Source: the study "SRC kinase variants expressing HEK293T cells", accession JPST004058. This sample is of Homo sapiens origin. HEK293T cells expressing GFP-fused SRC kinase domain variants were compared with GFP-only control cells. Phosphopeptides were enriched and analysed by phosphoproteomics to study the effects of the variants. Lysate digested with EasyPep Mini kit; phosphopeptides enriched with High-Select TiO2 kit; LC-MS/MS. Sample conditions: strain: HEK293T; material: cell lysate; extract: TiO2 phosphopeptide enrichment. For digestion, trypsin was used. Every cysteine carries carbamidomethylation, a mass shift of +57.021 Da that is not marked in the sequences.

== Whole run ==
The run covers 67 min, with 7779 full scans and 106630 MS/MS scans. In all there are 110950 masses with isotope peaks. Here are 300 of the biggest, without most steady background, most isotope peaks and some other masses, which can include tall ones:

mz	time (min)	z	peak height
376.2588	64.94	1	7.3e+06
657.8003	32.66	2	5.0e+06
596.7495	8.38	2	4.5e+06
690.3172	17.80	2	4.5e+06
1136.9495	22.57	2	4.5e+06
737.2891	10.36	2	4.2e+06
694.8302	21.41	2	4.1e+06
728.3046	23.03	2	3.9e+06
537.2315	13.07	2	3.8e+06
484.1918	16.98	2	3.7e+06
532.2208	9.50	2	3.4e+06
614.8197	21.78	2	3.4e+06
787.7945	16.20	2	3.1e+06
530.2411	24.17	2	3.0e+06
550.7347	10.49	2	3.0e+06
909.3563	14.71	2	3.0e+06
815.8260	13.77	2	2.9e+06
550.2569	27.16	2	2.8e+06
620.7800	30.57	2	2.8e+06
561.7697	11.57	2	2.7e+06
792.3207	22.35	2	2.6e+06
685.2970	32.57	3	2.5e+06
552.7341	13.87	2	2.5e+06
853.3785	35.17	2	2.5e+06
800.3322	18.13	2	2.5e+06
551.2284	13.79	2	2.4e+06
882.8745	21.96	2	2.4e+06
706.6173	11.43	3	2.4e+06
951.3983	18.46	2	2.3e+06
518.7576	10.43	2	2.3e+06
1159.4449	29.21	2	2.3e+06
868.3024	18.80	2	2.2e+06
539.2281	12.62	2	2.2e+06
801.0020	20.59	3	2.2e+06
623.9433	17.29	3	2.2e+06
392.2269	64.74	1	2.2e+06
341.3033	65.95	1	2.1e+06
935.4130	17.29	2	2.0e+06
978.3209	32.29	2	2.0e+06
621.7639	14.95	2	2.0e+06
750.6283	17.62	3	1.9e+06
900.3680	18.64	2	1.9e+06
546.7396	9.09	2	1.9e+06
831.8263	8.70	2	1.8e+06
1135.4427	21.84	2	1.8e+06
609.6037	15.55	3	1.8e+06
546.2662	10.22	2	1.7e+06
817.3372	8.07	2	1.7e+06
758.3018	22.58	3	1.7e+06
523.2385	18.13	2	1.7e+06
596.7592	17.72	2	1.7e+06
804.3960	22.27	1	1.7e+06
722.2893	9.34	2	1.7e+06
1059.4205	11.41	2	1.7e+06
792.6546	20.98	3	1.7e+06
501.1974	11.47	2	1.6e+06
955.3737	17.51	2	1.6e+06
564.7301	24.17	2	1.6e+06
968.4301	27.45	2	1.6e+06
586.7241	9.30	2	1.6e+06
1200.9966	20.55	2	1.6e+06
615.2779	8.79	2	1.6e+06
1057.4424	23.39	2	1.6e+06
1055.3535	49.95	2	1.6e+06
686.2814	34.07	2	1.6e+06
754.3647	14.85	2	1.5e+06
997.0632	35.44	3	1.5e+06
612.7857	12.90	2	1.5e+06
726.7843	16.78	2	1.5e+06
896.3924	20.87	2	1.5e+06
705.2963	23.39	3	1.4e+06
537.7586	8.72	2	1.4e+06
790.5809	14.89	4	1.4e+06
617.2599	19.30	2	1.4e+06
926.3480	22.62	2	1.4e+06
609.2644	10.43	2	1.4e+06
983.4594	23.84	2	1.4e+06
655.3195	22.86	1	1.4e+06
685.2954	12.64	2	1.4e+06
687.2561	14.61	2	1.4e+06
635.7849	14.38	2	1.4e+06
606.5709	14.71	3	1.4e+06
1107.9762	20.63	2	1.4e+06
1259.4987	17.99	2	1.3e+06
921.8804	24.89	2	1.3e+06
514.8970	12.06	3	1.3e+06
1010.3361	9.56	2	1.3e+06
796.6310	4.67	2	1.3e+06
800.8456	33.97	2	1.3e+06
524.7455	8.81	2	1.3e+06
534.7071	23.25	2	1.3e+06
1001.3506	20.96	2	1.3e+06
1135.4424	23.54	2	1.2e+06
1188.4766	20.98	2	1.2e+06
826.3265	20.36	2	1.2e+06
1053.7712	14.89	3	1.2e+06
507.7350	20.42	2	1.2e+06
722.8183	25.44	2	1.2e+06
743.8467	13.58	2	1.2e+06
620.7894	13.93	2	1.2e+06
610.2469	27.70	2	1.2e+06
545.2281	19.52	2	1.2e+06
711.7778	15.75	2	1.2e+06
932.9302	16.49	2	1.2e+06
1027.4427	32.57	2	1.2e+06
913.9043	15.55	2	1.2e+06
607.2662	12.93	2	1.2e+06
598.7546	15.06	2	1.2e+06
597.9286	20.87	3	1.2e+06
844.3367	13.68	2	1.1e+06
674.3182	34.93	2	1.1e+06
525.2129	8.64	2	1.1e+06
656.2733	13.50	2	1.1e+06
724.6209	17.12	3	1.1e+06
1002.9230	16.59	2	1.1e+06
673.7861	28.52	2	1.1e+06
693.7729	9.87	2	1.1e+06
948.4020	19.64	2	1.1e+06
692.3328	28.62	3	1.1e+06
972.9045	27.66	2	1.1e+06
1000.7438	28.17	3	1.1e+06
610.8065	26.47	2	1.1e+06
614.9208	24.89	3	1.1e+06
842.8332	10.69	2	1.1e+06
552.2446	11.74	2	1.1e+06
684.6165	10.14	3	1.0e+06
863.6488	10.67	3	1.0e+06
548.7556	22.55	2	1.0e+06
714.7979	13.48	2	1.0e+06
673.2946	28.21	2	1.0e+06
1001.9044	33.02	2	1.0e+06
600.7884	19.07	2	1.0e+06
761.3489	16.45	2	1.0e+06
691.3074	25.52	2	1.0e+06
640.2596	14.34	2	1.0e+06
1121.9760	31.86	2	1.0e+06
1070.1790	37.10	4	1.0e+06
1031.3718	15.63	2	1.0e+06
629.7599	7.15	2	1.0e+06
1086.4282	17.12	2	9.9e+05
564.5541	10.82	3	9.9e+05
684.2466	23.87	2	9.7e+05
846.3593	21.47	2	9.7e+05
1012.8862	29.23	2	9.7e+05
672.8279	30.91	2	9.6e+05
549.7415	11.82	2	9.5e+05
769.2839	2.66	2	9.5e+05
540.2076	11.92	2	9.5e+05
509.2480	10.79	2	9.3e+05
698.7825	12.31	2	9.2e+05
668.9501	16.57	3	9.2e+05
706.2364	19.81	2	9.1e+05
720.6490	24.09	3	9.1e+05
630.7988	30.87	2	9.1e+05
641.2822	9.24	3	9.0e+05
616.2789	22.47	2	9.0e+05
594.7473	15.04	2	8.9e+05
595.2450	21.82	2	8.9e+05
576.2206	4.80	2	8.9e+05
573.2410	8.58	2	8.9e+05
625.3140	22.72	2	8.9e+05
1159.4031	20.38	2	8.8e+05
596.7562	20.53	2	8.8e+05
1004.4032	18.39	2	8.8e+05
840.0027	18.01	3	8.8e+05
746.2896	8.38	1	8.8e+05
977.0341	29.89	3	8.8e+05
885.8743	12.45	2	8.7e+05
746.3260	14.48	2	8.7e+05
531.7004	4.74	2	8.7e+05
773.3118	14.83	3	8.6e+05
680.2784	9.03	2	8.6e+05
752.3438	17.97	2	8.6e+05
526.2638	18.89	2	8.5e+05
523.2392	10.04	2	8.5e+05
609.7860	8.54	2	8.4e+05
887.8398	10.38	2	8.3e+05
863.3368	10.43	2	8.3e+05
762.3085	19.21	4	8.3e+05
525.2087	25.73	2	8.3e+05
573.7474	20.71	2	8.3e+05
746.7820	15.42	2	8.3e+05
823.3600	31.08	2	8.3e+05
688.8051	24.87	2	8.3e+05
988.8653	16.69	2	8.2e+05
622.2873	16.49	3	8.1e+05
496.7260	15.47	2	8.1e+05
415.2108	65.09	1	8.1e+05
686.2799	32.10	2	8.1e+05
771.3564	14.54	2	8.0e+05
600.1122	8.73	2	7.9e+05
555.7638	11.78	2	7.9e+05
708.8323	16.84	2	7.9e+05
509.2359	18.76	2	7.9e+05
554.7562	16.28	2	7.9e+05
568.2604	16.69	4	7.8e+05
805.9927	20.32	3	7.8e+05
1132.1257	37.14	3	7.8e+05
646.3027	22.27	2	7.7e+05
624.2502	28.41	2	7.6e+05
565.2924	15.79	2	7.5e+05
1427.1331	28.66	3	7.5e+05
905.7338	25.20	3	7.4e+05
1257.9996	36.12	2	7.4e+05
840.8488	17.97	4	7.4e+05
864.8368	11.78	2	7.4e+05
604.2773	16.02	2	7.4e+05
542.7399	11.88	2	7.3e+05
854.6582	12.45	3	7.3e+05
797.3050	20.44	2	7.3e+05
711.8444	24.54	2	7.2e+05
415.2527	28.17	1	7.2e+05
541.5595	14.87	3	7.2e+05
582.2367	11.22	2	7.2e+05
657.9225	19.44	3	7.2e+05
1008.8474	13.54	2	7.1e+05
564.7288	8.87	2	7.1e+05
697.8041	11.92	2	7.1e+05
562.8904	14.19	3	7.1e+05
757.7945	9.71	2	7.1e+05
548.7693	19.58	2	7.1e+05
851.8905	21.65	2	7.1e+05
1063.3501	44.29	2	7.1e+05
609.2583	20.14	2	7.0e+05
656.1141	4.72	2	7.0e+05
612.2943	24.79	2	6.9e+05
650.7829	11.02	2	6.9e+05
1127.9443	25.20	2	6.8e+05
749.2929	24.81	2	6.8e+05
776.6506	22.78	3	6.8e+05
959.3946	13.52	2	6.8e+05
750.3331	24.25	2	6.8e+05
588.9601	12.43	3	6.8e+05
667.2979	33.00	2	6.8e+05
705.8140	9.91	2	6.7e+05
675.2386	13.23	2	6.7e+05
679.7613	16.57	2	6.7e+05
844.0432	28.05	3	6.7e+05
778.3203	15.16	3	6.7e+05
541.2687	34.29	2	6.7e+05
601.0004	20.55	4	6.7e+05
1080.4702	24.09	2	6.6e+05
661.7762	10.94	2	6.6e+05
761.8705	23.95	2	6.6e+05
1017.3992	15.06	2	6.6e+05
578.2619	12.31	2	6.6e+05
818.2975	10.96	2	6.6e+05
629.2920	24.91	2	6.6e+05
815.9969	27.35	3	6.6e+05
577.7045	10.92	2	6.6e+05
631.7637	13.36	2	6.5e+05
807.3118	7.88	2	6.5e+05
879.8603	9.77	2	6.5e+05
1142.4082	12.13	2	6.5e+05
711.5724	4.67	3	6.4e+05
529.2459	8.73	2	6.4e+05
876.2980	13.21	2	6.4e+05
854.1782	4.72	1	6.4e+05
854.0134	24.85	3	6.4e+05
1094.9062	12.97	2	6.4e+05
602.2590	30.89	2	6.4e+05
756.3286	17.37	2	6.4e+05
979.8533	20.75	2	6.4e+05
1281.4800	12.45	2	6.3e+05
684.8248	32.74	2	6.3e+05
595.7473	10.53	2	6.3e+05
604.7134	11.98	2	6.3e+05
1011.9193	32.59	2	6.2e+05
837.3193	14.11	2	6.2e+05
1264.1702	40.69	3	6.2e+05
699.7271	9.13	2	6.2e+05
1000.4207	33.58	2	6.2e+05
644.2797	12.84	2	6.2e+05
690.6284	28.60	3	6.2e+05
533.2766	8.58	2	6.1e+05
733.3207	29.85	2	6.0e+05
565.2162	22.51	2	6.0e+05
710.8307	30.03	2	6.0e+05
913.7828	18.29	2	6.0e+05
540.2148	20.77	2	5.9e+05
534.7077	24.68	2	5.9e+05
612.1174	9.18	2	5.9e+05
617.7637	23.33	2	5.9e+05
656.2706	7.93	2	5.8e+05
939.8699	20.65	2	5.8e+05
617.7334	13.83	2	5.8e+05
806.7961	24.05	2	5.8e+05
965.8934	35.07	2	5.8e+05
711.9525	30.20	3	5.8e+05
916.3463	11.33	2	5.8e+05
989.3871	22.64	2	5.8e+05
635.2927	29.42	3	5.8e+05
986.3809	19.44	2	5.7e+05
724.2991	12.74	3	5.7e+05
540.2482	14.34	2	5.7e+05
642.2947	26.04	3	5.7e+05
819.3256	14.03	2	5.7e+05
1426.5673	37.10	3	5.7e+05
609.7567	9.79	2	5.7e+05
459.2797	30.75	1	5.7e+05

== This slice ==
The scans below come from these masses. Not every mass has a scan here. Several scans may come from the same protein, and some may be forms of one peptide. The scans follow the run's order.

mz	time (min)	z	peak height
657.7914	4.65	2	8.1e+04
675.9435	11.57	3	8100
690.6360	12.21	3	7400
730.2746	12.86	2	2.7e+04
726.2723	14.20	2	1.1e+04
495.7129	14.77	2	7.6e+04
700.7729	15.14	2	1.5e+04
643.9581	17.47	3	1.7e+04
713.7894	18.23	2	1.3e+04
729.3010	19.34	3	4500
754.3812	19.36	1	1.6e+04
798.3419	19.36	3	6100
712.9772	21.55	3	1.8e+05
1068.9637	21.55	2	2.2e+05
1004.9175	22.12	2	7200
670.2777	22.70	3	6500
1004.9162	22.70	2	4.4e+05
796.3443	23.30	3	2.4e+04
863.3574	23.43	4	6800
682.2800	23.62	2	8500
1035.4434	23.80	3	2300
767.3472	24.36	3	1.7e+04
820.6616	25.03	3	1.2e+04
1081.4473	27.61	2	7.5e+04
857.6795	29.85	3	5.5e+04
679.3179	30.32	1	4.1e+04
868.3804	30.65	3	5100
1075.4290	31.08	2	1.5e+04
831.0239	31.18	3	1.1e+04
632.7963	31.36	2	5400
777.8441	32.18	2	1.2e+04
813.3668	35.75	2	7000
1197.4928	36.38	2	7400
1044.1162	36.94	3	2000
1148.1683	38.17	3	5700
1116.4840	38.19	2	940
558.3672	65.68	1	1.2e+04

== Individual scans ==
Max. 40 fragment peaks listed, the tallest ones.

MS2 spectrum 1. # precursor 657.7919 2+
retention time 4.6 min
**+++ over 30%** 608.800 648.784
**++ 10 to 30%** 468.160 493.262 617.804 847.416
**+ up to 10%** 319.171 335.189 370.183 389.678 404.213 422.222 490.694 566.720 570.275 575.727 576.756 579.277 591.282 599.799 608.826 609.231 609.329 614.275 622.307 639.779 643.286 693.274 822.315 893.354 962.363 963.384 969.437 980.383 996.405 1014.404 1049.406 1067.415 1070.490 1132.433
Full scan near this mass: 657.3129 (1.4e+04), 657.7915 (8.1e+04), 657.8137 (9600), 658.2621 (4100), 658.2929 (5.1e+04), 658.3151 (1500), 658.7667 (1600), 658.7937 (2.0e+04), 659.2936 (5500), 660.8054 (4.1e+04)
Fragment assignments: 335.189: y(3)+ | 422.222: y(4)+ | 493.262: y(5)+ | 622.307: y(6)+ | 847.416: y(8)+ | 1014.404: y(9)+ | 614.275: y(11)++ | 468.160: b(4)+ | 693.274: b(6)+ | 822.315: b(7)+ | 893.354: b(8)+ | 980.383: b(9)+ | 490.694: b(9)++ | 1067.415: b(10)+ | 404.213: y(4)-H2O+ | 996.405: y(9)-H2O+ | 576.756: y(10)-H2O++ | 370.183: b(4)-H3PO4+ | 962.363: b(9)-H2O+ | 969.437: b(10)-H3PO4+ | 1049.406: b(10)-H2O+ | 1070.490: b(11)-H3PO4+ | 575.727: b(11)-H2O++ | 608.800: precursor-H3PO4++ | 648.784: precursor-H2O++
Likeliest peptide: SGRS(ph)PQEASSTK (99%)

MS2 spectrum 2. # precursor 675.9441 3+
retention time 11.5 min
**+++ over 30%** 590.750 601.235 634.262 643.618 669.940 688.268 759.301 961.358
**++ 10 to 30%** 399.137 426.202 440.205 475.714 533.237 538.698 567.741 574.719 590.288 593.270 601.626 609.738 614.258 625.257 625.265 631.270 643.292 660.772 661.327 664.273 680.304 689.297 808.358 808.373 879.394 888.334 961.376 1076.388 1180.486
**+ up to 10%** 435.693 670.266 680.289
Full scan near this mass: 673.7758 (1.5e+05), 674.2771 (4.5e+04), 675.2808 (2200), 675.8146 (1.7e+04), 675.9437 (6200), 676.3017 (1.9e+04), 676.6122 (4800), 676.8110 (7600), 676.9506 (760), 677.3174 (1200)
Fragment assignments: 399.137: y(3)+ | 601.235: y(5)+ | 688.268: y(6)+ | 759.301: y(7)+ | 961.358: y(9)+ | 1076.388: y(10)+ | 538.698: y(10)++ | 609.738: y(12)++ | 593.270: b(5)+ | 680.304: b(6)+ | 808.358: b(7)+ | 879.394: b(8)+ | 440.205: b(8)++ | 475.714: b(9)++ | 533.237: b(10)++ | 1180.486: b(11)+ | 590.750: b(11)++ | 634.262: b(12)++ | 590.288: y(6)-H3PO4+ | 661.327: y(7)-H3PO4+ | 625.257: b(12)-H2O++ | 660.772: b(13)-H2O++ | 643.292: precursor-H3PO4+++ | 669.940: precursor-H2O+++ | 670.266: precursor-NH3+++
Likeliest peptide: YRGDTSQAADDSASTTGS(ph)R (80%) or YRGDTSQAADDSASTT(ph)GSR (15%)

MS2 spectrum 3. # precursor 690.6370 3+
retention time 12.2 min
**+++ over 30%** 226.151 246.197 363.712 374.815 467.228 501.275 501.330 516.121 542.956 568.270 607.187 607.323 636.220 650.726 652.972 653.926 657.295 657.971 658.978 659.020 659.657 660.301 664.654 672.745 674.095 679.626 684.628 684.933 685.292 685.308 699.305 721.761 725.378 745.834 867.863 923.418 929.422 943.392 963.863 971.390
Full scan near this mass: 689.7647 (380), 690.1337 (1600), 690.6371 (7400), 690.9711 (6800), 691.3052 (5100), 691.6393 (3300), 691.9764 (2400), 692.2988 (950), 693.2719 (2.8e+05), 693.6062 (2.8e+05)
Fragment assignments: 501.275: y(4)+ | 363.712: y(6)++ | 971.390: y(15)++ | 672.745: b(10)++ | 568.270: y(9)-NH3++ | 657.295: b(6)-H2O+ | 657.971: precursor-H3PO4+++ | 684.628: precursor-H2O+++
Likeliest peptide: KGVTECY(ph)ECHPKPTQR (55%)

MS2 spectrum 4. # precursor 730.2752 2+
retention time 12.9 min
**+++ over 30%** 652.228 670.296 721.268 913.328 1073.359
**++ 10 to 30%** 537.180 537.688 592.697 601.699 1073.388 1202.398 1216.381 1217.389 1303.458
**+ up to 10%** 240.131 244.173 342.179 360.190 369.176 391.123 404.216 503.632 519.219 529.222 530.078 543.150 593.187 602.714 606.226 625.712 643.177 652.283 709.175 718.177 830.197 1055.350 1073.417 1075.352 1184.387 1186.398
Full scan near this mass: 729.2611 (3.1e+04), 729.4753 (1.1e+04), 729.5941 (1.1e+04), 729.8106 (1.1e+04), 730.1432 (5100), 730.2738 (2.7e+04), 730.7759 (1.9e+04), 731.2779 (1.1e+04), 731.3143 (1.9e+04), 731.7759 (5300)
Fragment assignments: 670.296: y(5)+ | 913.328: y(6)+ | 1073.359: y(7)+ | 537.180: y(7)++ | 1202.398: y(8)+ | 601.699: y(8)++ | 1303.458: y(9)+ | 652.228: y(9)++ | 1216.381: b(9)+ | 652.283: y(5)-H2O+ | 1055.350: y(7)-H2O+ | 1184.387: y(8)-H2O+ | 592.697: y(8)-H2O++ | 593.187: y(8)-NH3++ | 240.131: b(3)-H2O+ | 369.176: b(4)-H2O+ | 721.268: precursor-H2O++
Likeliest peptide: GVTECY(ph)ECHPK (99%)

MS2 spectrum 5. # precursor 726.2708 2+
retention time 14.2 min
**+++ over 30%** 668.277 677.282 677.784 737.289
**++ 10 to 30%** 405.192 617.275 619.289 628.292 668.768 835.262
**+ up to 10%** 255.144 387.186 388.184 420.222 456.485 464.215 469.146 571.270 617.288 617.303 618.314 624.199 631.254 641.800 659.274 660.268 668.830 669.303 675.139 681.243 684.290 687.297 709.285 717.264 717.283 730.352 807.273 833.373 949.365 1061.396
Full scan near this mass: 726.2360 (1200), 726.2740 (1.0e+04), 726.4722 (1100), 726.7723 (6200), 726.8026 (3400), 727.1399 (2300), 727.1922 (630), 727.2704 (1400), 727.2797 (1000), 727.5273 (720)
Fragment assignments: 405.192: y(3)+ | 617.275: y(5)+ | 730.352: y(6)+ | 388.184: b(4)+ | 835.262: b(7)+ | 387.186: y(3)-H2O+ | 255.144: b(3)-H2O+ | 624.199: b(6)-H3PO4+ | 737.289: b(7)-H3PO4+ | 949.365: b(9)-H3PO4+ | 677.282: precursor-H3PO4++ | 717.264: precursor-H2O++ | 677.784: precursor-H3PO4++ iso1
Likeliest peptide: KGSDS(ph)S(ph)IPDEEK (40%) or KGS(ph)DSS(ph)IPDEEK (25%) or KGS(ph)DS(ph)SIPDEEK (25%)

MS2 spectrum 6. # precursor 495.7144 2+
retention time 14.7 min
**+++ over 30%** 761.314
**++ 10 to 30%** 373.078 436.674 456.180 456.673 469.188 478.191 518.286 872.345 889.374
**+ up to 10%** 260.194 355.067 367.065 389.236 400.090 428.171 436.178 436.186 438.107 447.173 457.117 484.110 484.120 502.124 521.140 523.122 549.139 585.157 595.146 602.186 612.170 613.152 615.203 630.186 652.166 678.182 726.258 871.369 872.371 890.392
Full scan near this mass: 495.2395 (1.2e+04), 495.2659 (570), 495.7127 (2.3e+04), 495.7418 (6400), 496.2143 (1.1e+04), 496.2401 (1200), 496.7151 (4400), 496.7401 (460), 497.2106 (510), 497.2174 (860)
Fragment assignments: 260.194: y(2)+ | 389.236: y(3)+ | 518.286: y(4)+ | 761.314: y(5)+ | 889.374: y(6)+ | 602.186: b(4)+ | 871.369: y(6)-H2O+ | 872.345: y(6)-NH3+ | 436.186: y(6)-H2O++ | 436.674: y(6)-NH3++ | 585.157: b(4)-NH3+ | 355.067: int. Y(ph)E-H2O | 373.078: int. Y(ph)E | 484.110: int. Y(ph)EE-H2O | 502.124: int. Y(ph)EE | 615.203: int. Y(ph)EEL | 630.186: int. QY(ph)EE
Likeliest peptide: TQY(ph)EELK (99%)

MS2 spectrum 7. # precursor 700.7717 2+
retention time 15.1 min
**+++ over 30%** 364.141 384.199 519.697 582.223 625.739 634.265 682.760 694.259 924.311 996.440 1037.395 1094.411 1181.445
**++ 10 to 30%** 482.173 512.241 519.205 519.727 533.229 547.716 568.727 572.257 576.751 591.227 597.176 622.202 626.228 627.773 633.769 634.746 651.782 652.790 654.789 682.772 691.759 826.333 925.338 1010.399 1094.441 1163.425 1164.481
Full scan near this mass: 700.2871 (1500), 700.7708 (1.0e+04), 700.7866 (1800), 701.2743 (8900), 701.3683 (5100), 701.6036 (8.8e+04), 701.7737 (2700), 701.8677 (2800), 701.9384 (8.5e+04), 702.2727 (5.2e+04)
Fragment assignments: 364.141: y(4)+ | 482.173: b(4)+ | 694.259: b(6)+ | 924.311: b(8)+ | 1037.395: b(9)+ | 519.205: b(9)++ | 1094.411: b(10)+ | 547.716: b(10)++ | 1181.445: b(11)+ | 591.227: b(11)++ | 634.746: b(12)++ | 384.199: b(4)-H3PO4+ | 826.333: b(8)-H3PO4+ | 996.440: b(10)-H3PO4+ | 1163.425: b(11)-H2O+ | 582.223: b(11)-H2O++ | 625.739: b(12)-H2O++ | 626.228: b(12)-NH3++ | 651.782: precursor-H3PO4++ | 691.759: precursor-H2O++
Likeliest peptide: RSAS(ph)PDDDLGSSN (80%) or RS(ph)ASPDDDLGSSN (15%)

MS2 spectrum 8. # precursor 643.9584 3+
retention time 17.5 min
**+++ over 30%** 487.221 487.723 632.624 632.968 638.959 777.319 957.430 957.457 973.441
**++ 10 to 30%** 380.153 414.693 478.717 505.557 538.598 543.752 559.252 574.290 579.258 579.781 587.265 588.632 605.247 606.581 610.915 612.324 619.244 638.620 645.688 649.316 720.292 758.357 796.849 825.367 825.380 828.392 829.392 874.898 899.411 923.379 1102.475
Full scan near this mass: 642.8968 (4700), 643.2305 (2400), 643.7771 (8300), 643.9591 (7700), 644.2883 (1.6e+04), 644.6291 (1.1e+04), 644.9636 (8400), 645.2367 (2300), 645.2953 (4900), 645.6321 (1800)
Fragment assignments: 619.244: y(4)+ | 720.292: y(5)+ | 777.319: y(6)+ | 973.441: y(8)+ | 487.221: y(8)++ | 1102.475: y(9)+ | 587.265: y(10)++ | 828.392: b(7)+ | 414.693: b(7)++ | 957.430: b(8)+ | 380.153: y(6)-H2O++ | 478.717: y(8)-NH3++ | 487.723: y(8)++ iso1
Likeliest peptide: LREDENAEPVGTTY(ph)QK (90%)

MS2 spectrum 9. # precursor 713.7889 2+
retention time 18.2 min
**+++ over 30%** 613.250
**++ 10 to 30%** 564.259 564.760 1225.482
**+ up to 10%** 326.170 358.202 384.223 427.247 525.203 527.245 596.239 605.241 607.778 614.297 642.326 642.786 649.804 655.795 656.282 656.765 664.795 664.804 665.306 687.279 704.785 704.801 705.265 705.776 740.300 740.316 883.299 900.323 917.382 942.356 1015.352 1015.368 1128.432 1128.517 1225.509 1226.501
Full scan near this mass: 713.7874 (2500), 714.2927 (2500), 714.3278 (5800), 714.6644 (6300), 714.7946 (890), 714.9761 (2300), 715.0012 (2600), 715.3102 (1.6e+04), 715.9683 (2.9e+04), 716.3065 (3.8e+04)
Fragment assignments: 358.202: y(3)+ | 525.203: y(4)+ | 596.239: y(5)+ | 740.300: y(7)+ | 900.323: y(8)+ | 1015.352: y(9)+ | 1128.432: y(10)+ | 1225.482: y(11)+ | 613.250: y(11)++ | 656.765: y(12)++ | 527.245: b(5)+ | 687.279: b(6)+ | 642.326: y(7)-H3PO4+ | 883.299: y(8)-NH3+ | 917.382: y(9)-H3PO4+ | 564.259: y(11)-H3PO4++ | 607.778: y(12)-H3PO4++ | 664.795: precursor-H3PO4++ | 704.785: precursor-H2O++ | 705.265: precursor-NH3++ | 326.170: int. PLD
Likeliest peptide: NSPLDCGSAS(ph)PNK (99%)

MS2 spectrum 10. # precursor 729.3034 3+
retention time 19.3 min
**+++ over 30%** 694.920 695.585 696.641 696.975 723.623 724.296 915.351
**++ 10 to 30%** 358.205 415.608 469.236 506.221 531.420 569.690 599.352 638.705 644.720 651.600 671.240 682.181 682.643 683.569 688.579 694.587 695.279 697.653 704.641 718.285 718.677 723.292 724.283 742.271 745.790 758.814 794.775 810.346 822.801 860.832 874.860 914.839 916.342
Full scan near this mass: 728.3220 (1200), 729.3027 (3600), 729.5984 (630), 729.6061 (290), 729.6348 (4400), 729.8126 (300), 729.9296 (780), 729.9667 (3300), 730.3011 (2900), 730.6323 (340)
Fragment assignments: 358.205: y(3)+ | 599.352: y(5)+ | 671.240: b(10)++ | 914.839: b(14)++ | 469.236: y(4)-NH3+ | 696.641: precursor-H3PO4+++ | 723.292: precursor-H2O+++ | 723.623: precursor-NH3+++ | 696.975: precursor-H3PO4+++ iso1
Likeliest peptide: HKRSY(ph)EDDDDMDLQPNK (55%) or HKRS(ph)YEDDDDMDLQPNK (5%)

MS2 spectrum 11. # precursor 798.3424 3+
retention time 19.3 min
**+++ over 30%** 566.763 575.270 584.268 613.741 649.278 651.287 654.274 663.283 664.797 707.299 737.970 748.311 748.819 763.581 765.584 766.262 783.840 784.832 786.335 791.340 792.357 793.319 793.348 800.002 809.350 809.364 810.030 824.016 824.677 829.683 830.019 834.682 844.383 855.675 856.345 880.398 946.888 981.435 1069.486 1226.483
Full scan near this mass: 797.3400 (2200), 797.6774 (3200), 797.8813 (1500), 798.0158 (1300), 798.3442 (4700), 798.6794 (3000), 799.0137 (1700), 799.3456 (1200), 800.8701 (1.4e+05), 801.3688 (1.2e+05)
Fragment assignments: 809.350: y(7)+ | 880.398: y(8)+ | 981.435: y(9)+ | 584.268: y(11)++ | 1226.483: b(12)+ | 613.741: b(12)++ | 663.283: b(13)++ | 575.270: y(5)-H2O+ | 791.340: y(7)-H2O+ | 654.274: b(13)-H2O++ | 748.311: b(15)-H2O++ | 748.819: b(15)-NH3++ | 783.840: b(16)-H2O++
Likeliest peptide: RTGGPAY(ph)GPSSDVSTASETESEK (60%)

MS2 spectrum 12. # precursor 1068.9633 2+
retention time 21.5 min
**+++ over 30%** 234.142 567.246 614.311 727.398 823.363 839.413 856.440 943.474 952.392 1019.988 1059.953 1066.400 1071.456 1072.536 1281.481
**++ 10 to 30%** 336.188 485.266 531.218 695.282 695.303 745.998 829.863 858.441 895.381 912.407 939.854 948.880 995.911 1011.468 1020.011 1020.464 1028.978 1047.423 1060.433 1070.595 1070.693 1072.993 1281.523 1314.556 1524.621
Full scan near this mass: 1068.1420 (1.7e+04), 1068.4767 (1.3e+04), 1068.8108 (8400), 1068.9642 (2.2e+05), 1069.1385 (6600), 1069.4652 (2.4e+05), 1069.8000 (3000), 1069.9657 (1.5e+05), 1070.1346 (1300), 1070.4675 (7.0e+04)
Fragment assignments: 234.142: y(2)+ | 567.246: y(5)+ | 695.303: y(6)+ | 823.363: y(7)+ | 1066.400: y(8)+ | 1281.481: y(10)+ | 485.266: b(4)+ | 614.311: b(5)+ | 727.398: b(6)+ | 856.440: b(7)+ | 943.474: b(8)+ | 1314.556: b(10)+ | 952.392: b(15)++ | 995.911: b(16)++ | 939.854: y(15)-NH3++ | 839.413: b(7)-NH3+ | 1019.988: precursor-H3PO4++ | 1059.953: precursor-H2O++ | 1060.433: precursor-NH3++
Likeliest peptide: KINEELESQY(ph)QQSMDSK (99%)

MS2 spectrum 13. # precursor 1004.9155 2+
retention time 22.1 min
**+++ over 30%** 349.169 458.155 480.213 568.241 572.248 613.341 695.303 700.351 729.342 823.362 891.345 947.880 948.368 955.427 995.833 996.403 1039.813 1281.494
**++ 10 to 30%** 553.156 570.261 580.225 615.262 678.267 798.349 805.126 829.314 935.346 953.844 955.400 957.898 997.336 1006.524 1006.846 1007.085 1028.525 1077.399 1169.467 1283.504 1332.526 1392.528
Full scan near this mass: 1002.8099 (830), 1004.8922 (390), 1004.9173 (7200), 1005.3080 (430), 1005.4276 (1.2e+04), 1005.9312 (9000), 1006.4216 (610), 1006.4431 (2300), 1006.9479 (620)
Against scan 12, the neutral mass is about 128.10 Da lighter. Recurring here: scan 12's y(6)+, y(7)+ and y(10)+.
Fragment assignments: 349.169: y(3)+ | 480.213: y(4)+ | 695.303: y(6)+ | 823.362: y(7)+ | 1281.494: y(10)+ | 891.345: y(14)++ | 948.368: y(15)++ | 678.267: y(6)-NH3+ | 1392.528: y(11)-H2O+ | 996.403: precursor-NH3++
Likeliest peptide: INEELES(ph)QYQQSMDSK (70%) or INEELESQY(ph)QQSMDSK (15%)

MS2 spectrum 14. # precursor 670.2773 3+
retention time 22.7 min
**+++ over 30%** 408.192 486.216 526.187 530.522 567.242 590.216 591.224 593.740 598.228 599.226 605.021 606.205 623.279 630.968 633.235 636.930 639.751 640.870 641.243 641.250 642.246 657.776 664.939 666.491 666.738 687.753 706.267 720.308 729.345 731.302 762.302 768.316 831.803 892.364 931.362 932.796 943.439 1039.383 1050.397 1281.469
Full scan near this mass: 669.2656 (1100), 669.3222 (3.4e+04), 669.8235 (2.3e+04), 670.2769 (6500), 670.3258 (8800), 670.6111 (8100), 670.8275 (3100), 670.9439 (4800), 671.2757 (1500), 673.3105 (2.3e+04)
Relative to scan 12, this peptide measures about 128.10 Da lighter. Shared peaks include that scan's y(5)+ and y(10)+. Moved by the same mass: that scan's b(5)+ to 486.216 (b(4)+ here).
Fragment assignments: 567.242: y(5)+ | 1281.469: y(10)+ | 641.243: y(10)++ | 762.302: y(12)++ | 486.216: b(4)+ | 943.439: b(8)+
Likeliest peptide: INEELESQY(ph)QQSMDSK (85%)

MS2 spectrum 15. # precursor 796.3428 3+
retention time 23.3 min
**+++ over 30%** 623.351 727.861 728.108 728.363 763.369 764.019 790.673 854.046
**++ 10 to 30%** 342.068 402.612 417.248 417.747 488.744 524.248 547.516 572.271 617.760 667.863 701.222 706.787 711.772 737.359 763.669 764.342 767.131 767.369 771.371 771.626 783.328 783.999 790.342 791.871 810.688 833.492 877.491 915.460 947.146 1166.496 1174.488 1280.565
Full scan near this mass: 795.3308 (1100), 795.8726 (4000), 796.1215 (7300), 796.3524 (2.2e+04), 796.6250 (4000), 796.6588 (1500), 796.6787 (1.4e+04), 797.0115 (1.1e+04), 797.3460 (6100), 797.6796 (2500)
Fragment assignments: 706.787: b(12)++ | 877.491: y(8)-H3PO4+ | 572.271: y(10)-H2O++ | 763.669: precursor-H3PO4+++ | 790.342: precursor-H2O+++ | 790.673: precursor-NH3+++
Likeliest peptide: KPESPY(ph)GNLCDAPDS(ph)PRPVK (40%) or KPES(ph)PYGNLCDAPDS(ph)PRPVK (15%) or KPES(ph)PY(ph)GNLCDAPDSPRPVK (5%)

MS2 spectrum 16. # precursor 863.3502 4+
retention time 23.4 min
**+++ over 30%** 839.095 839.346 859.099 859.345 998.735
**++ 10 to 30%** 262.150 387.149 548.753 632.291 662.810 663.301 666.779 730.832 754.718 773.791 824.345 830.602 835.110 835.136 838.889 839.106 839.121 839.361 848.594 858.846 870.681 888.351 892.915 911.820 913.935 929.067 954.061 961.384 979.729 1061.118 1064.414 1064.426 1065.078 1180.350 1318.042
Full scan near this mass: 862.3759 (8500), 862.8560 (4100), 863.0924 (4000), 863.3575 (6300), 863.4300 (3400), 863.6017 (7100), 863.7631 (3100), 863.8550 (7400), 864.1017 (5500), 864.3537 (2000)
Fragment assignments: 262.150: y(2)+ | 548.753: y(9)++ | 662.810: y(11)++ | 387.149: b(4)+ | 858.846: precursor-H2O++++ | 859.099: precursor-NH3++++ | 859.345: precursor-NH3++++ iso1
Likeliest peptide: EGEAAGGDHETES(ph)TSDKETDIDDRYGDLDSR (15%) or EGEAAGGDHETESTS(ph)DKETDIDDRYGDLDSR (15%) or EGEAAGGDHET(ph)ESTSDKETDIDDRYGDLDSR (10%) or EGEAAGGDHETEST(ph)SDKETDIDDRYGDLDSR (5%)

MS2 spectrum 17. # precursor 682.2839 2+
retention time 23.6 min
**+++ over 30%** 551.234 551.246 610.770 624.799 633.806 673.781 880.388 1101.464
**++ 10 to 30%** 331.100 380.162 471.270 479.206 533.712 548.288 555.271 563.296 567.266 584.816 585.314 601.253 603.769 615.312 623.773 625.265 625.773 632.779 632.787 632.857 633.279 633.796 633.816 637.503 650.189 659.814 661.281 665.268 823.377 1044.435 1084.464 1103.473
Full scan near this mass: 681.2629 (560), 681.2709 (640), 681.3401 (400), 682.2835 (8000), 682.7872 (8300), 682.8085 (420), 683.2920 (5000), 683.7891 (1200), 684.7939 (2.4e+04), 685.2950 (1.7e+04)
Fragment assignments: 615.312: y(5)+ | 650.189: b(5)+ | 673.781: precursor-NH3++
Likeliest peptide: TS(ph)TLS(ph)VSSFFK (25%) or T(ph)STLS(ph)VSSFFK (10%) or TST(ph)LS(ph)VSSFFK (10%)

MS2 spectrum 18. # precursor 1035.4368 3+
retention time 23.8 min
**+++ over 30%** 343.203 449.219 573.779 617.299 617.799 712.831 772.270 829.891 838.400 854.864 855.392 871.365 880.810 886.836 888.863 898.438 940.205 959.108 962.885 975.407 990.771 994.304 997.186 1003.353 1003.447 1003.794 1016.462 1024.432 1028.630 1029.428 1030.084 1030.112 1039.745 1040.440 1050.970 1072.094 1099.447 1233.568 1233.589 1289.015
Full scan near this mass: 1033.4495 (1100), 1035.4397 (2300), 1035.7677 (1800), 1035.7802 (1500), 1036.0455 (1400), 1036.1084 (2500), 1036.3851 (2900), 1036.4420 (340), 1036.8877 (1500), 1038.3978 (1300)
Fragment assignments: 573.779: y(10)++ | 1233.589: y(11)+ | 617.299: y(11)++ | 855.392: y(15)++ | 886.836: b(15)++ | 772.270: b(7)-H3PO4+ | 1029.428: precursor-H2O+++
Likeliest peptide: EQDNSES(ph)PNGRTS(ph)PLVSQNNEQGSTLR (30%) or EQDNS(ph)ESPNGRTS(ph)PLVSQNNEQGSTLR (15%) or EQDNS(ph)ES(ph)PNGRTSPLVSQNNEQGSTLR (10%)

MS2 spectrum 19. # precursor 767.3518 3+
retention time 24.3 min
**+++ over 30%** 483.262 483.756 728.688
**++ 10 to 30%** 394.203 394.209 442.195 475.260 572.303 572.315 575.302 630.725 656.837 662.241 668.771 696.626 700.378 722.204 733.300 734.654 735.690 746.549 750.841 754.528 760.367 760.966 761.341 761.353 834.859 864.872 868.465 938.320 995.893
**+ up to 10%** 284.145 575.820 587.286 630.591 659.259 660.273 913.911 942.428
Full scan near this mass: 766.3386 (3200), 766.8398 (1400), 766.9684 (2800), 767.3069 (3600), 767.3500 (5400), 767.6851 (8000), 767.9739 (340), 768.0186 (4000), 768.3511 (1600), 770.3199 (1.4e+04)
Fragment assignments: 475.260: y(5)+ | 572.315: y(6)+ | 700.378: y(7)+ | 868.465: y(9)+ | 483.262: y(10)++ | 575.302: y(12)++ | 750.841: y(15)++ | 864.872: b(16)++ | 659.259: b(12)-H2O++ | 761.341: precursor-H2O+++ | 394.209: int. PPAQ
Likeliest peptide: EHYPVSSPSS(ph)PSPPAQPGGVSR (35%) or EHY(ph)PVSSPSSPSPPAQPGGVSR (20%) or EHYPVSS(ph)PSSPSPPAQPGGVSR (10%) or EHYPVSSPS(ph)SPSPPAQPGGVSR (10%)

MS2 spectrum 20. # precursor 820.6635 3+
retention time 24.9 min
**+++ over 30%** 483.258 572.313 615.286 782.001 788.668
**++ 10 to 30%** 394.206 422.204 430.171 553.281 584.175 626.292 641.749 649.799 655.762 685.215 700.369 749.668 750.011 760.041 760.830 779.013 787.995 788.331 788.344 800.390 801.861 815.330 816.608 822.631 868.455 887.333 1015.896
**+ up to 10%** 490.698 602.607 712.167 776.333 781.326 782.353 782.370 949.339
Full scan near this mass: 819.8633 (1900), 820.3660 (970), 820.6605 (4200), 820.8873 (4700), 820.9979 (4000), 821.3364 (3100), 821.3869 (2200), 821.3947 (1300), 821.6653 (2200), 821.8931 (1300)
Fragment assignments: 572.313: y(6)+ | 700.369: y(7)+ | 868.455: y(9)+ | 483.258: y(10)++ | 615.286: y(12)++ | 1015.896: y(19)++ | 430.171: b(3)+ | 626.292: b(5)+ | 649.799: y(13)-H3PO4++ | 782.353: b(7)-H3PO4+ | 787.995: precursor-H3PO4+++ | 394.206: int. PPAQ | 788.331: precursor-H3PO4+++ iso1 | 788.668: precursor-H3PO4+++ iso2
Likeliest peptide: EHYPVSS(ph)PSS(ph)PS(ph)PPAQPGGVSR (45%) or EHYPVS(ph)SPSS(ph)PS(ph)PPAQPGGVSR (20%) or EHYPVSS(ph)PS(ph)SPS(ph)PPAQPGGVSR (5%) or EHYPVSSPS(ph)S(ph)PS(ph)PPAQPGGVSR (5%)

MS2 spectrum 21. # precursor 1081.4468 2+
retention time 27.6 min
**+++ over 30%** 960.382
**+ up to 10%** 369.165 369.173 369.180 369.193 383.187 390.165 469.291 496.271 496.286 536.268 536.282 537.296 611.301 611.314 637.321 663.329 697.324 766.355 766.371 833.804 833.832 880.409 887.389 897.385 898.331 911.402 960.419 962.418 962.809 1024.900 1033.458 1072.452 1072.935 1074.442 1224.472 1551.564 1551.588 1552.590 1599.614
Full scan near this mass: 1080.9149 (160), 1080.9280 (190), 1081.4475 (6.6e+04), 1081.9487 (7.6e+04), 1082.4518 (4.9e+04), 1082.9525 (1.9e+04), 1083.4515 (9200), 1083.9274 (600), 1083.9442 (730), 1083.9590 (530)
Fragment assignments: 536.268: y(4)+ | 637.321: y(5)+ | 766.355: y(6)+ | 880.409: y(7)+ | 1224.472: y(9)+ | 1551.588: y(12)+ | 833.804: y(13)++ | 960.382: y(16)++ | 1024.900: y(17)++ | 496.271: b(5)+ | 611.301: b(6)+ | 911.402: y(16)-H3PO4++ | 1072.452: precursor-H2O++ | 1072.935: precursor-NH3++ | 369.173: int. PGVD | 390.165: int. PYE | 1552.590: y(12)+ iso1
Likeliest peptide: IEPGVDPDDT(ph)YNETPYEK (55%) or IEPGVDPDDTY(ph)NETPYEK (45%)

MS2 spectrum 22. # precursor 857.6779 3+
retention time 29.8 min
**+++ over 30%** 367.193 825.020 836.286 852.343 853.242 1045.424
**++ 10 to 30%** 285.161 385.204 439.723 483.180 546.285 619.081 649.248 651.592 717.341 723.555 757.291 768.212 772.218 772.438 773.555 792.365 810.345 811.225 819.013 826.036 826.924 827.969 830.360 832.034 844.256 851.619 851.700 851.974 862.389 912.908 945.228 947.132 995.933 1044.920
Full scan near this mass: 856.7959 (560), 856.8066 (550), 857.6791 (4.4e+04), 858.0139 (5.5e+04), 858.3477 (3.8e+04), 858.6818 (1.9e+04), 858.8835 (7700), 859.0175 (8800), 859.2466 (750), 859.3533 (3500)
Fragment assignments: 439.723: y(7)++ | 912.908: y(15)++ | 1044.920: y(17)++ | 757.291: y(18)+++ | 483.180: b(4)+ | 995.933: y(17)-H3PO4++ | 385.204: b(4)-H3PO4+ | 649.248: b(6)-H3PO4+ | 825.020: precursor-H3PO4+++
Likeliest peptide: LSTT(ph)PS(ph)PTSS(ph)LHEDGVEDFRR (10%) or LSTT(ph)PS(ph)PTS(ph)SLHEDGVEDFRR (10%) or LS(ph)TTPS(ph)PTSS(ph)LHEDGVEDFRR (5%) or LS(ph)TTPS(ph)PTS(ph)SLHEDGVEDFRR (5%)

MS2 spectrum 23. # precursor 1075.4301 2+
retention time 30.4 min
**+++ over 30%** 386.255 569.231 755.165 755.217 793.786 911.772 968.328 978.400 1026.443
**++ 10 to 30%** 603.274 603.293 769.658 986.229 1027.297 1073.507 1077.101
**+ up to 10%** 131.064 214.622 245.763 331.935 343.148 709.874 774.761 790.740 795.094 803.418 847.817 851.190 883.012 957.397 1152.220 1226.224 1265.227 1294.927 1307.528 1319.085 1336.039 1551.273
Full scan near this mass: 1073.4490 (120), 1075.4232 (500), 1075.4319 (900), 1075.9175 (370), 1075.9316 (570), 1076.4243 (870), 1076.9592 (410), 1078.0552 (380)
Fragment assignments: none made
Likeliest peptide: not identified

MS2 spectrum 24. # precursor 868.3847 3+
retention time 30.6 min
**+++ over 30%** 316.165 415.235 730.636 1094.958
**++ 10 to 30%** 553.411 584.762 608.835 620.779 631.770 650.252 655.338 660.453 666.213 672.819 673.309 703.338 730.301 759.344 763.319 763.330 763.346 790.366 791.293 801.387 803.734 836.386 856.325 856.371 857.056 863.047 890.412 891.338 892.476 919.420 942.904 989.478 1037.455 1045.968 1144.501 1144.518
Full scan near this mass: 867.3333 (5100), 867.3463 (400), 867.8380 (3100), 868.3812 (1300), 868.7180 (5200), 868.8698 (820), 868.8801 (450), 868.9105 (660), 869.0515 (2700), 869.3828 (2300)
Fragment assignments: 890.412: y(8)+ | 989.478: y(9)+ | 672.819: y(12)++ | 763.319: y(13)++ | 919.420: y(16)++ | 1094.958: y(19)++ | 1144.501: y(20)++ | 763.330: y(20)+++ | 316.165: b(3)+ | 415.235: b(4)+ | 1045.968: y(19)-H3PO4++ | 942.904: b(17)-NH3++
Likeliest peptide: AMIVPSS(ph)PSKT(ph)PEEVSTPAEEEK (60%) or AMIVPSS(ph)PS(ph)KTPEEVSTPAEEEK (15%) or AMIVPS(ph)SPSKT(ph)PEEVSTPAEEEK (10%)

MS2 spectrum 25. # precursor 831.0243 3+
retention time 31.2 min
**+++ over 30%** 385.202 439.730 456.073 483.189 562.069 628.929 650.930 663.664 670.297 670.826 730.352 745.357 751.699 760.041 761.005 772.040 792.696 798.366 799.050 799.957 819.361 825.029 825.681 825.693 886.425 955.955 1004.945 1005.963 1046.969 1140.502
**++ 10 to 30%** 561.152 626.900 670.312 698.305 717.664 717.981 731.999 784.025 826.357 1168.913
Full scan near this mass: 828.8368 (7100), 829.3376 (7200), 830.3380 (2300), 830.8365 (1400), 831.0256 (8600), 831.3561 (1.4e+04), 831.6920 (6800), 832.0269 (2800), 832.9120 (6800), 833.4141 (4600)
Fragment assignments: 439.730: y(7)++ | 730.352: y(12)++ | 1004.945: y(17)++ | 483.189: b(4)+ | 955.955: y(17)-H3PO4++ | 1140.502: y(20)-H3PO4++ | 385.202: b(4)-H3PO4+ | 798.366: precursor-H3PO4+++ | 825.029: precursor-H2O+++
Likeliest peptide: LSTT(ph)PS(ph)PTSSLHEDGVEDFRR (15%) or LS(ph)TTPS(ph)PTSSLHEDGVEDFRR (10%) or LSTT(ph)PSPTS(ph)SLHEDGVEDFRR (10%) or LS(ph)TTPSPTS(ph)SLHEDGVEDFRR (5%)

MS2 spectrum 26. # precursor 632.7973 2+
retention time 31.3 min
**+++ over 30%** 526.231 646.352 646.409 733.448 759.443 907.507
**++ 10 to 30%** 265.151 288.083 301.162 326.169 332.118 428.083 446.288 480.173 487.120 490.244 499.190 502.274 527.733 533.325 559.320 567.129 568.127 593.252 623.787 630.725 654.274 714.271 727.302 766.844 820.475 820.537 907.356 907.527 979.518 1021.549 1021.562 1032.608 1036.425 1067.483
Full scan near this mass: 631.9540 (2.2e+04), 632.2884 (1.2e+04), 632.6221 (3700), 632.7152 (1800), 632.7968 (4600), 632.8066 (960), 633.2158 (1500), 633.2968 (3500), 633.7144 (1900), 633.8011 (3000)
Fragment assignments: 533.325: y(5)+ | 646.409: y(6)+ | 733.448: y(7)+ | 820.475: y(8)+ | 907.507: y(9)+ | 1021.549: y(10)+ | 502.274: y(10)-H2O++ | 428.083: b(3)-NH3+ | 623.787: precursor-H2O++
Likeliest peptide: Y(ph)NSSSISSVLK (95%)

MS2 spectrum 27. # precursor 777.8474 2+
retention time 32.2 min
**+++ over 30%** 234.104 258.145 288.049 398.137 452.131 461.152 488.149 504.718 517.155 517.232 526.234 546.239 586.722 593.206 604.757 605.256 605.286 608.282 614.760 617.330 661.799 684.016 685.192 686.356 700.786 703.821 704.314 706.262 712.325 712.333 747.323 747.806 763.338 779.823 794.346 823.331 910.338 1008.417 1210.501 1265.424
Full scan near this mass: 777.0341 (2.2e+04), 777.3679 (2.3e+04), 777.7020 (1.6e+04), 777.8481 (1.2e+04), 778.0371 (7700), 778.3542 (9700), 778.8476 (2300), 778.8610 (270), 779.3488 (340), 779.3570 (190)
Fragment assignments: 234.104: y(2)+ | 452.131: b(3)+ | 1008.417: b(8)+ | 504.718: b(8)++ | 604.757: b(10)++
Likeliest peptide: AY(ph)HEQLSVAEITN (25%)

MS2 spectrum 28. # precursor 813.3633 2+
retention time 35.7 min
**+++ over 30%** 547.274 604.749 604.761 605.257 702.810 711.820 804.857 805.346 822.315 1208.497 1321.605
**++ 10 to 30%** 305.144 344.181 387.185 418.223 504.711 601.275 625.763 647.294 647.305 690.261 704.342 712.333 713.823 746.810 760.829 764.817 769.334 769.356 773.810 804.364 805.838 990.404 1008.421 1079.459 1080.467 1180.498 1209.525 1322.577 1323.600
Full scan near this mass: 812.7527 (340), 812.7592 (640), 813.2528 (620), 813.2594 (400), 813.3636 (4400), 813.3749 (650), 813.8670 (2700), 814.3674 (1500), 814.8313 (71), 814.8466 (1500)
Fragment assignments: 305.144: y(3)+ | 418.223: y(4)+ | 547.274: y(5)+ | 822.315: b(6)+ | 1008.421: b(8)+ | 504.711: b(8)++ | 1079.459: b(9)+ | 1208.497: b(10)+ | 604.749: b(10)++ | 1321.605: b(11)+ | 711.820: b(12)++ | 601.275: y(6)-NH3+ | 769.334: y(13)-NH3++ | 990.404: b(8)-H2O+ | 702.810: b(12)-H2O++ | 1180.498: a(10)+ | 804.364: precursor-H2O++ | 804.857: precursor-NH3++ | 344.181: int. EIT | 387.185: int. SVAE | 1080.467: b(9)+ iso1
Likeliest peptide: AY(ph)HEQLSVAEITNA (75%)

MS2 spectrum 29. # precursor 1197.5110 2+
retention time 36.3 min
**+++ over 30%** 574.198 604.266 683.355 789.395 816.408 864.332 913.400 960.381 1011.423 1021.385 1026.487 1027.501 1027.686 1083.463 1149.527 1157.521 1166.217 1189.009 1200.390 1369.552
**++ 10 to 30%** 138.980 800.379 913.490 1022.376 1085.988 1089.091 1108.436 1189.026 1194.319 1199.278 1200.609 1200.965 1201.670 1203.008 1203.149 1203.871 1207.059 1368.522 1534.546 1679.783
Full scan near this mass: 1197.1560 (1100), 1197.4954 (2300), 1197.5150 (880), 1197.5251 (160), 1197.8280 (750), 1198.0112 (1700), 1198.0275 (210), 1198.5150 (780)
Fragment assignments: 1021.385: y(9)+ | 1108.436: y(10)+ | 1368.522: y(12)+ | 960.381: y(17)++ | 1083.463: y(19)++ | 683.355: b(6)+ | 913.400: b(8)+ | 1026.487: b(9)+ | 1189.009: precursor-NH3++
Likeliest peptide: IDFVAHDDIPYSSAGSDDVY(ph)K (85%)

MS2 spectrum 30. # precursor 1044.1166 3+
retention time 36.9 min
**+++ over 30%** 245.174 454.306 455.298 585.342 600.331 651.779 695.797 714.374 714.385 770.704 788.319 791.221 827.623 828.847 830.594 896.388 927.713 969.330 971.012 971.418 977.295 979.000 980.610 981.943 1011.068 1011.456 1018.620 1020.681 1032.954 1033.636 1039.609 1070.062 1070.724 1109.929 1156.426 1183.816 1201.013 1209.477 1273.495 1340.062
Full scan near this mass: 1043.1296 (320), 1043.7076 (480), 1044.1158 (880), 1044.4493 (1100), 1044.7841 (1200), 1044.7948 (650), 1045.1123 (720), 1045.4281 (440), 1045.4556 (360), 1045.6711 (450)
Fragment assignments: 454.306: y(4)+ | 585.342: y(5)+ | 714.385: y(6)+ | 969.330: b(7)+ | 1273.495: b(22)++ | 1011.456: precursor-H3PO4+++
Likeliest peptide: T(ph)REEEEDSTIEASDQVSDDTVEMPLPK (30%) or TREEEEDS(ph)TIEASDQVSDDTVEMPLPK (10%) or TREEEEDSTIEASDQVS(ph)DDTVEMPLPK (10%)

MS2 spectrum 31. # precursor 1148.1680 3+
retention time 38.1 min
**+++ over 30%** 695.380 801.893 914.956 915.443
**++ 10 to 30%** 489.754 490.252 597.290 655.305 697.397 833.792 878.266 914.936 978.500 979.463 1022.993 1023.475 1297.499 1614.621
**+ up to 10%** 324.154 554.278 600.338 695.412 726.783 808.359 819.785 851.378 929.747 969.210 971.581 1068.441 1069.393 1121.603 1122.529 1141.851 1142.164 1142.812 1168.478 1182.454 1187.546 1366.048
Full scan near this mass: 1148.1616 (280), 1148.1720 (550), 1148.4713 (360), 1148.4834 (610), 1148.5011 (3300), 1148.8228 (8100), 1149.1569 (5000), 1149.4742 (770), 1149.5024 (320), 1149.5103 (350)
Fragment assignments: 695.380: y(7)+ | 978.500: y(10)+ | 489.754: y(10)++ | 554.278: y(11)++ | 655.305: y(13)++ | 801.893: y(16)++ | 914.936: y(18)++ | 979.463: y(19)++ | 1022.993: y(20)++ | 1187.546: y(23)++ | 1069.393: b(9)+ | 1182.454: b(10)+ | 1297.499: b(11)+ | 1614.621: b(14)+ | 1142.164: precursor-H2O+++ | 324.154: int. PEP | 490.252: y(10)++ iso1
Likeliest peptide: DPDSNPY(ph)SLLDTSEPEPPVDSEPGEPPPASAR (90%)

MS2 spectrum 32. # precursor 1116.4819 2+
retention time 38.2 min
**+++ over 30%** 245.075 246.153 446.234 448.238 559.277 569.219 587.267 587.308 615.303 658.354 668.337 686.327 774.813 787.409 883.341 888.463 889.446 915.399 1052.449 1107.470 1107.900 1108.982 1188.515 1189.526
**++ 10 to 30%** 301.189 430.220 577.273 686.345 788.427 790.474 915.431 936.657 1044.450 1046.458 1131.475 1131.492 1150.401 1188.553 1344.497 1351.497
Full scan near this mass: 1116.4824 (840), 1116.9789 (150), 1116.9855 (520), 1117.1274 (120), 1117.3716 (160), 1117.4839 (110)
Fragment assignments: 246.153: y(2)+ | 446.234: y(4)+ | 577.273: y(5)+ | 787.409: y(7)+ | 888.463: y(8)+ | 1131.492: y(9)+ | 1188.515: y(10)+ | 1052.449: y(18)++ | 587.267: b(6)+ | 686.327: b(7)+ | 915.399: b(9)+ | 1044.450: b(10)+ | 1344.497: b(12)+ | 559.277: y(5)-H2O+ | 668.337: b(7)-H2O+ | 1107.470: precursor-H2O++ | 245.075: int. DE | 1189.526: y(10)+ iso1
Likeliest peptide: GASLEEVNDEGY(ph)TPLMEAAR (99%)

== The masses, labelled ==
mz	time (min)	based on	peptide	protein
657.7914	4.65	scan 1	SGRS(ph)PQEASSTK	LIN28B
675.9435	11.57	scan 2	YRGDTSQAADDSASTTGS(ph)R (site uncertain)	ZBTB1
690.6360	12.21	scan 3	KGVTECY(ph)ECHPKPTQR (uncertain)	UBA2, if the peptide is right
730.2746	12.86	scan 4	GVTECY(ph)ECHPK	UBA2
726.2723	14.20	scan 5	KGSDS(ph)S(ph)IPDEEK (site uncertain)	JMJD1C
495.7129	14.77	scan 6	TQY(ph)EELK	TPR
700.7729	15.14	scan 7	RSAS(ph)PDDDLGSSN (site uncertain)	SMAP
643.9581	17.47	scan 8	LREDENAEPVGTTY(ph)QK	DBN1
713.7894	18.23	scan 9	NSPLDCGSAS(ph)PNK	ANKRD17
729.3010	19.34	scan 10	HKRSY(ph)EDDDDMDLQPNK (uncertain)	MCMBP, if the peptide is right
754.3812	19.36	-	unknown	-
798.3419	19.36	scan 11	RTGGPAY(ph)GPSSDVSTASETESEK (uncertain)	FXR2, if the peptide is right
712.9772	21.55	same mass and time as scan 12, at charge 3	KINEELESQY(ph)QQSMDSK	SMAP
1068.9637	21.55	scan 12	KINEELESQY(ph)QQSMDSK	SMAP
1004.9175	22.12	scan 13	INEELES(ph)QYQQSMDSK (site uncertain)	SMAP
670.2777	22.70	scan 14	INEELESQY(ph)QQSMDSK	SMAP
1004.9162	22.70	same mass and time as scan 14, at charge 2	INEELESQY(ph)QQSMDSK	SMAP
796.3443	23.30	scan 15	KPESPY(ph)GNLCDAPDS(ph)PRPVK (only a guess)	AKAP11, if the peptide is right
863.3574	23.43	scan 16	EGEAAGGDHETES(ph)TSDKETDIDDRYGDLDSR (only a guess)	CDS1, if the peptide is right
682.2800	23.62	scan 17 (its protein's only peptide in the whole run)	TS(ph)TLS(ph)VSSFFK (only a guess)	DOCK8, if the peptide is right (rests on one peptide)
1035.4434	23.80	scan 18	EQDNSES(ph)PNGRTS(ph)PLVSQNNEQGSTLR (only a guess)	JMJD1C, if the peptide is right
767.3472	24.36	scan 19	EHYPVSSPSS(ph)PSPPAQPGGVSR (only a guess)	ANKRD17, if the peptide is right
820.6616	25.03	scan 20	EHYPVSS(ph)PSS(ph)PS(ph)PPAQPGGVSR (only a guess)	ANKRD17, if the peptide is right
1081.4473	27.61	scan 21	IEPGVDPDDT(ph)YNETPYEK (site uncertain)	RNPEP
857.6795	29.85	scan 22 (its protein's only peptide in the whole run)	LSTT(ph)PS(ph)PTSS(ph)LHEDGVEDFRR (only a guess)	TOX4, if the peptide is right (rests on one peptide)
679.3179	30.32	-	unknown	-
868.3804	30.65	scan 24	AMIVPSS(ph)PSKT(ph)PEEVSTPAEEEK (uncertain)	ANK2, if the peptide is right
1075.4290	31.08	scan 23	unknown	-
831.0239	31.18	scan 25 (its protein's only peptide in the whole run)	LSTT(ph)PS(ph)PTSSLHEDGVEDFRR (only a guess)	TOX4, if the peptide is right (rests on one peptide)
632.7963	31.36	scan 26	Y(ph)NSSSISSVLK	FXR2
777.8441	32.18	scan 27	AY(ph)HEQLSVAEITN (only a guess)	TUBA1A (or a close relative), if the peptide is right
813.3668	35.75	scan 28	AY(ph)HEQLSVAEITNA (uncertain)	TUBA1A (or a close relative), if the peptide is right
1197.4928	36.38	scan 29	IDFVAHDDIPYSSAGSDDVY(ph)K	PCYT1A (or a close relative)
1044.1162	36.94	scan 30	T(ph)REEEEDSTIEASDQVSDDTVEMPLPK (only a guess)	TPR, if the peptide is right
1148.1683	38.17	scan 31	DPDSNPY(ph)SLLDTSEPEPPVDSEPGEPPPASAR	FXR2
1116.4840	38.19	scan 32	GASLEEVNDEGY(ph)TPLMEAAR	ANKRD17
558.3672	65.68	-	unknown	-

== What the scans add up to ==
- Scans 7, 12, 13 and 14: 3 peptides of Small acidic protein (SMAP, O00193). These scans cover residues 14-26 and 75-91 of its 183 residues.
- Scans 9 and 32: 2 peptides of Ankyrin repeat domain-containing protein 17 (ANKRD17, O75179). These scans cover residues 490-509 and 2058-2070 of its 2603 residues. Scans 19 and 20 may belong here too.
- Scans 26 and 31: 2 peptides of RNA-binding protein FXR2 (FXR2, P51116). These scans cover residues 502-544 of its 673 residues. Scan 11 may belong here too.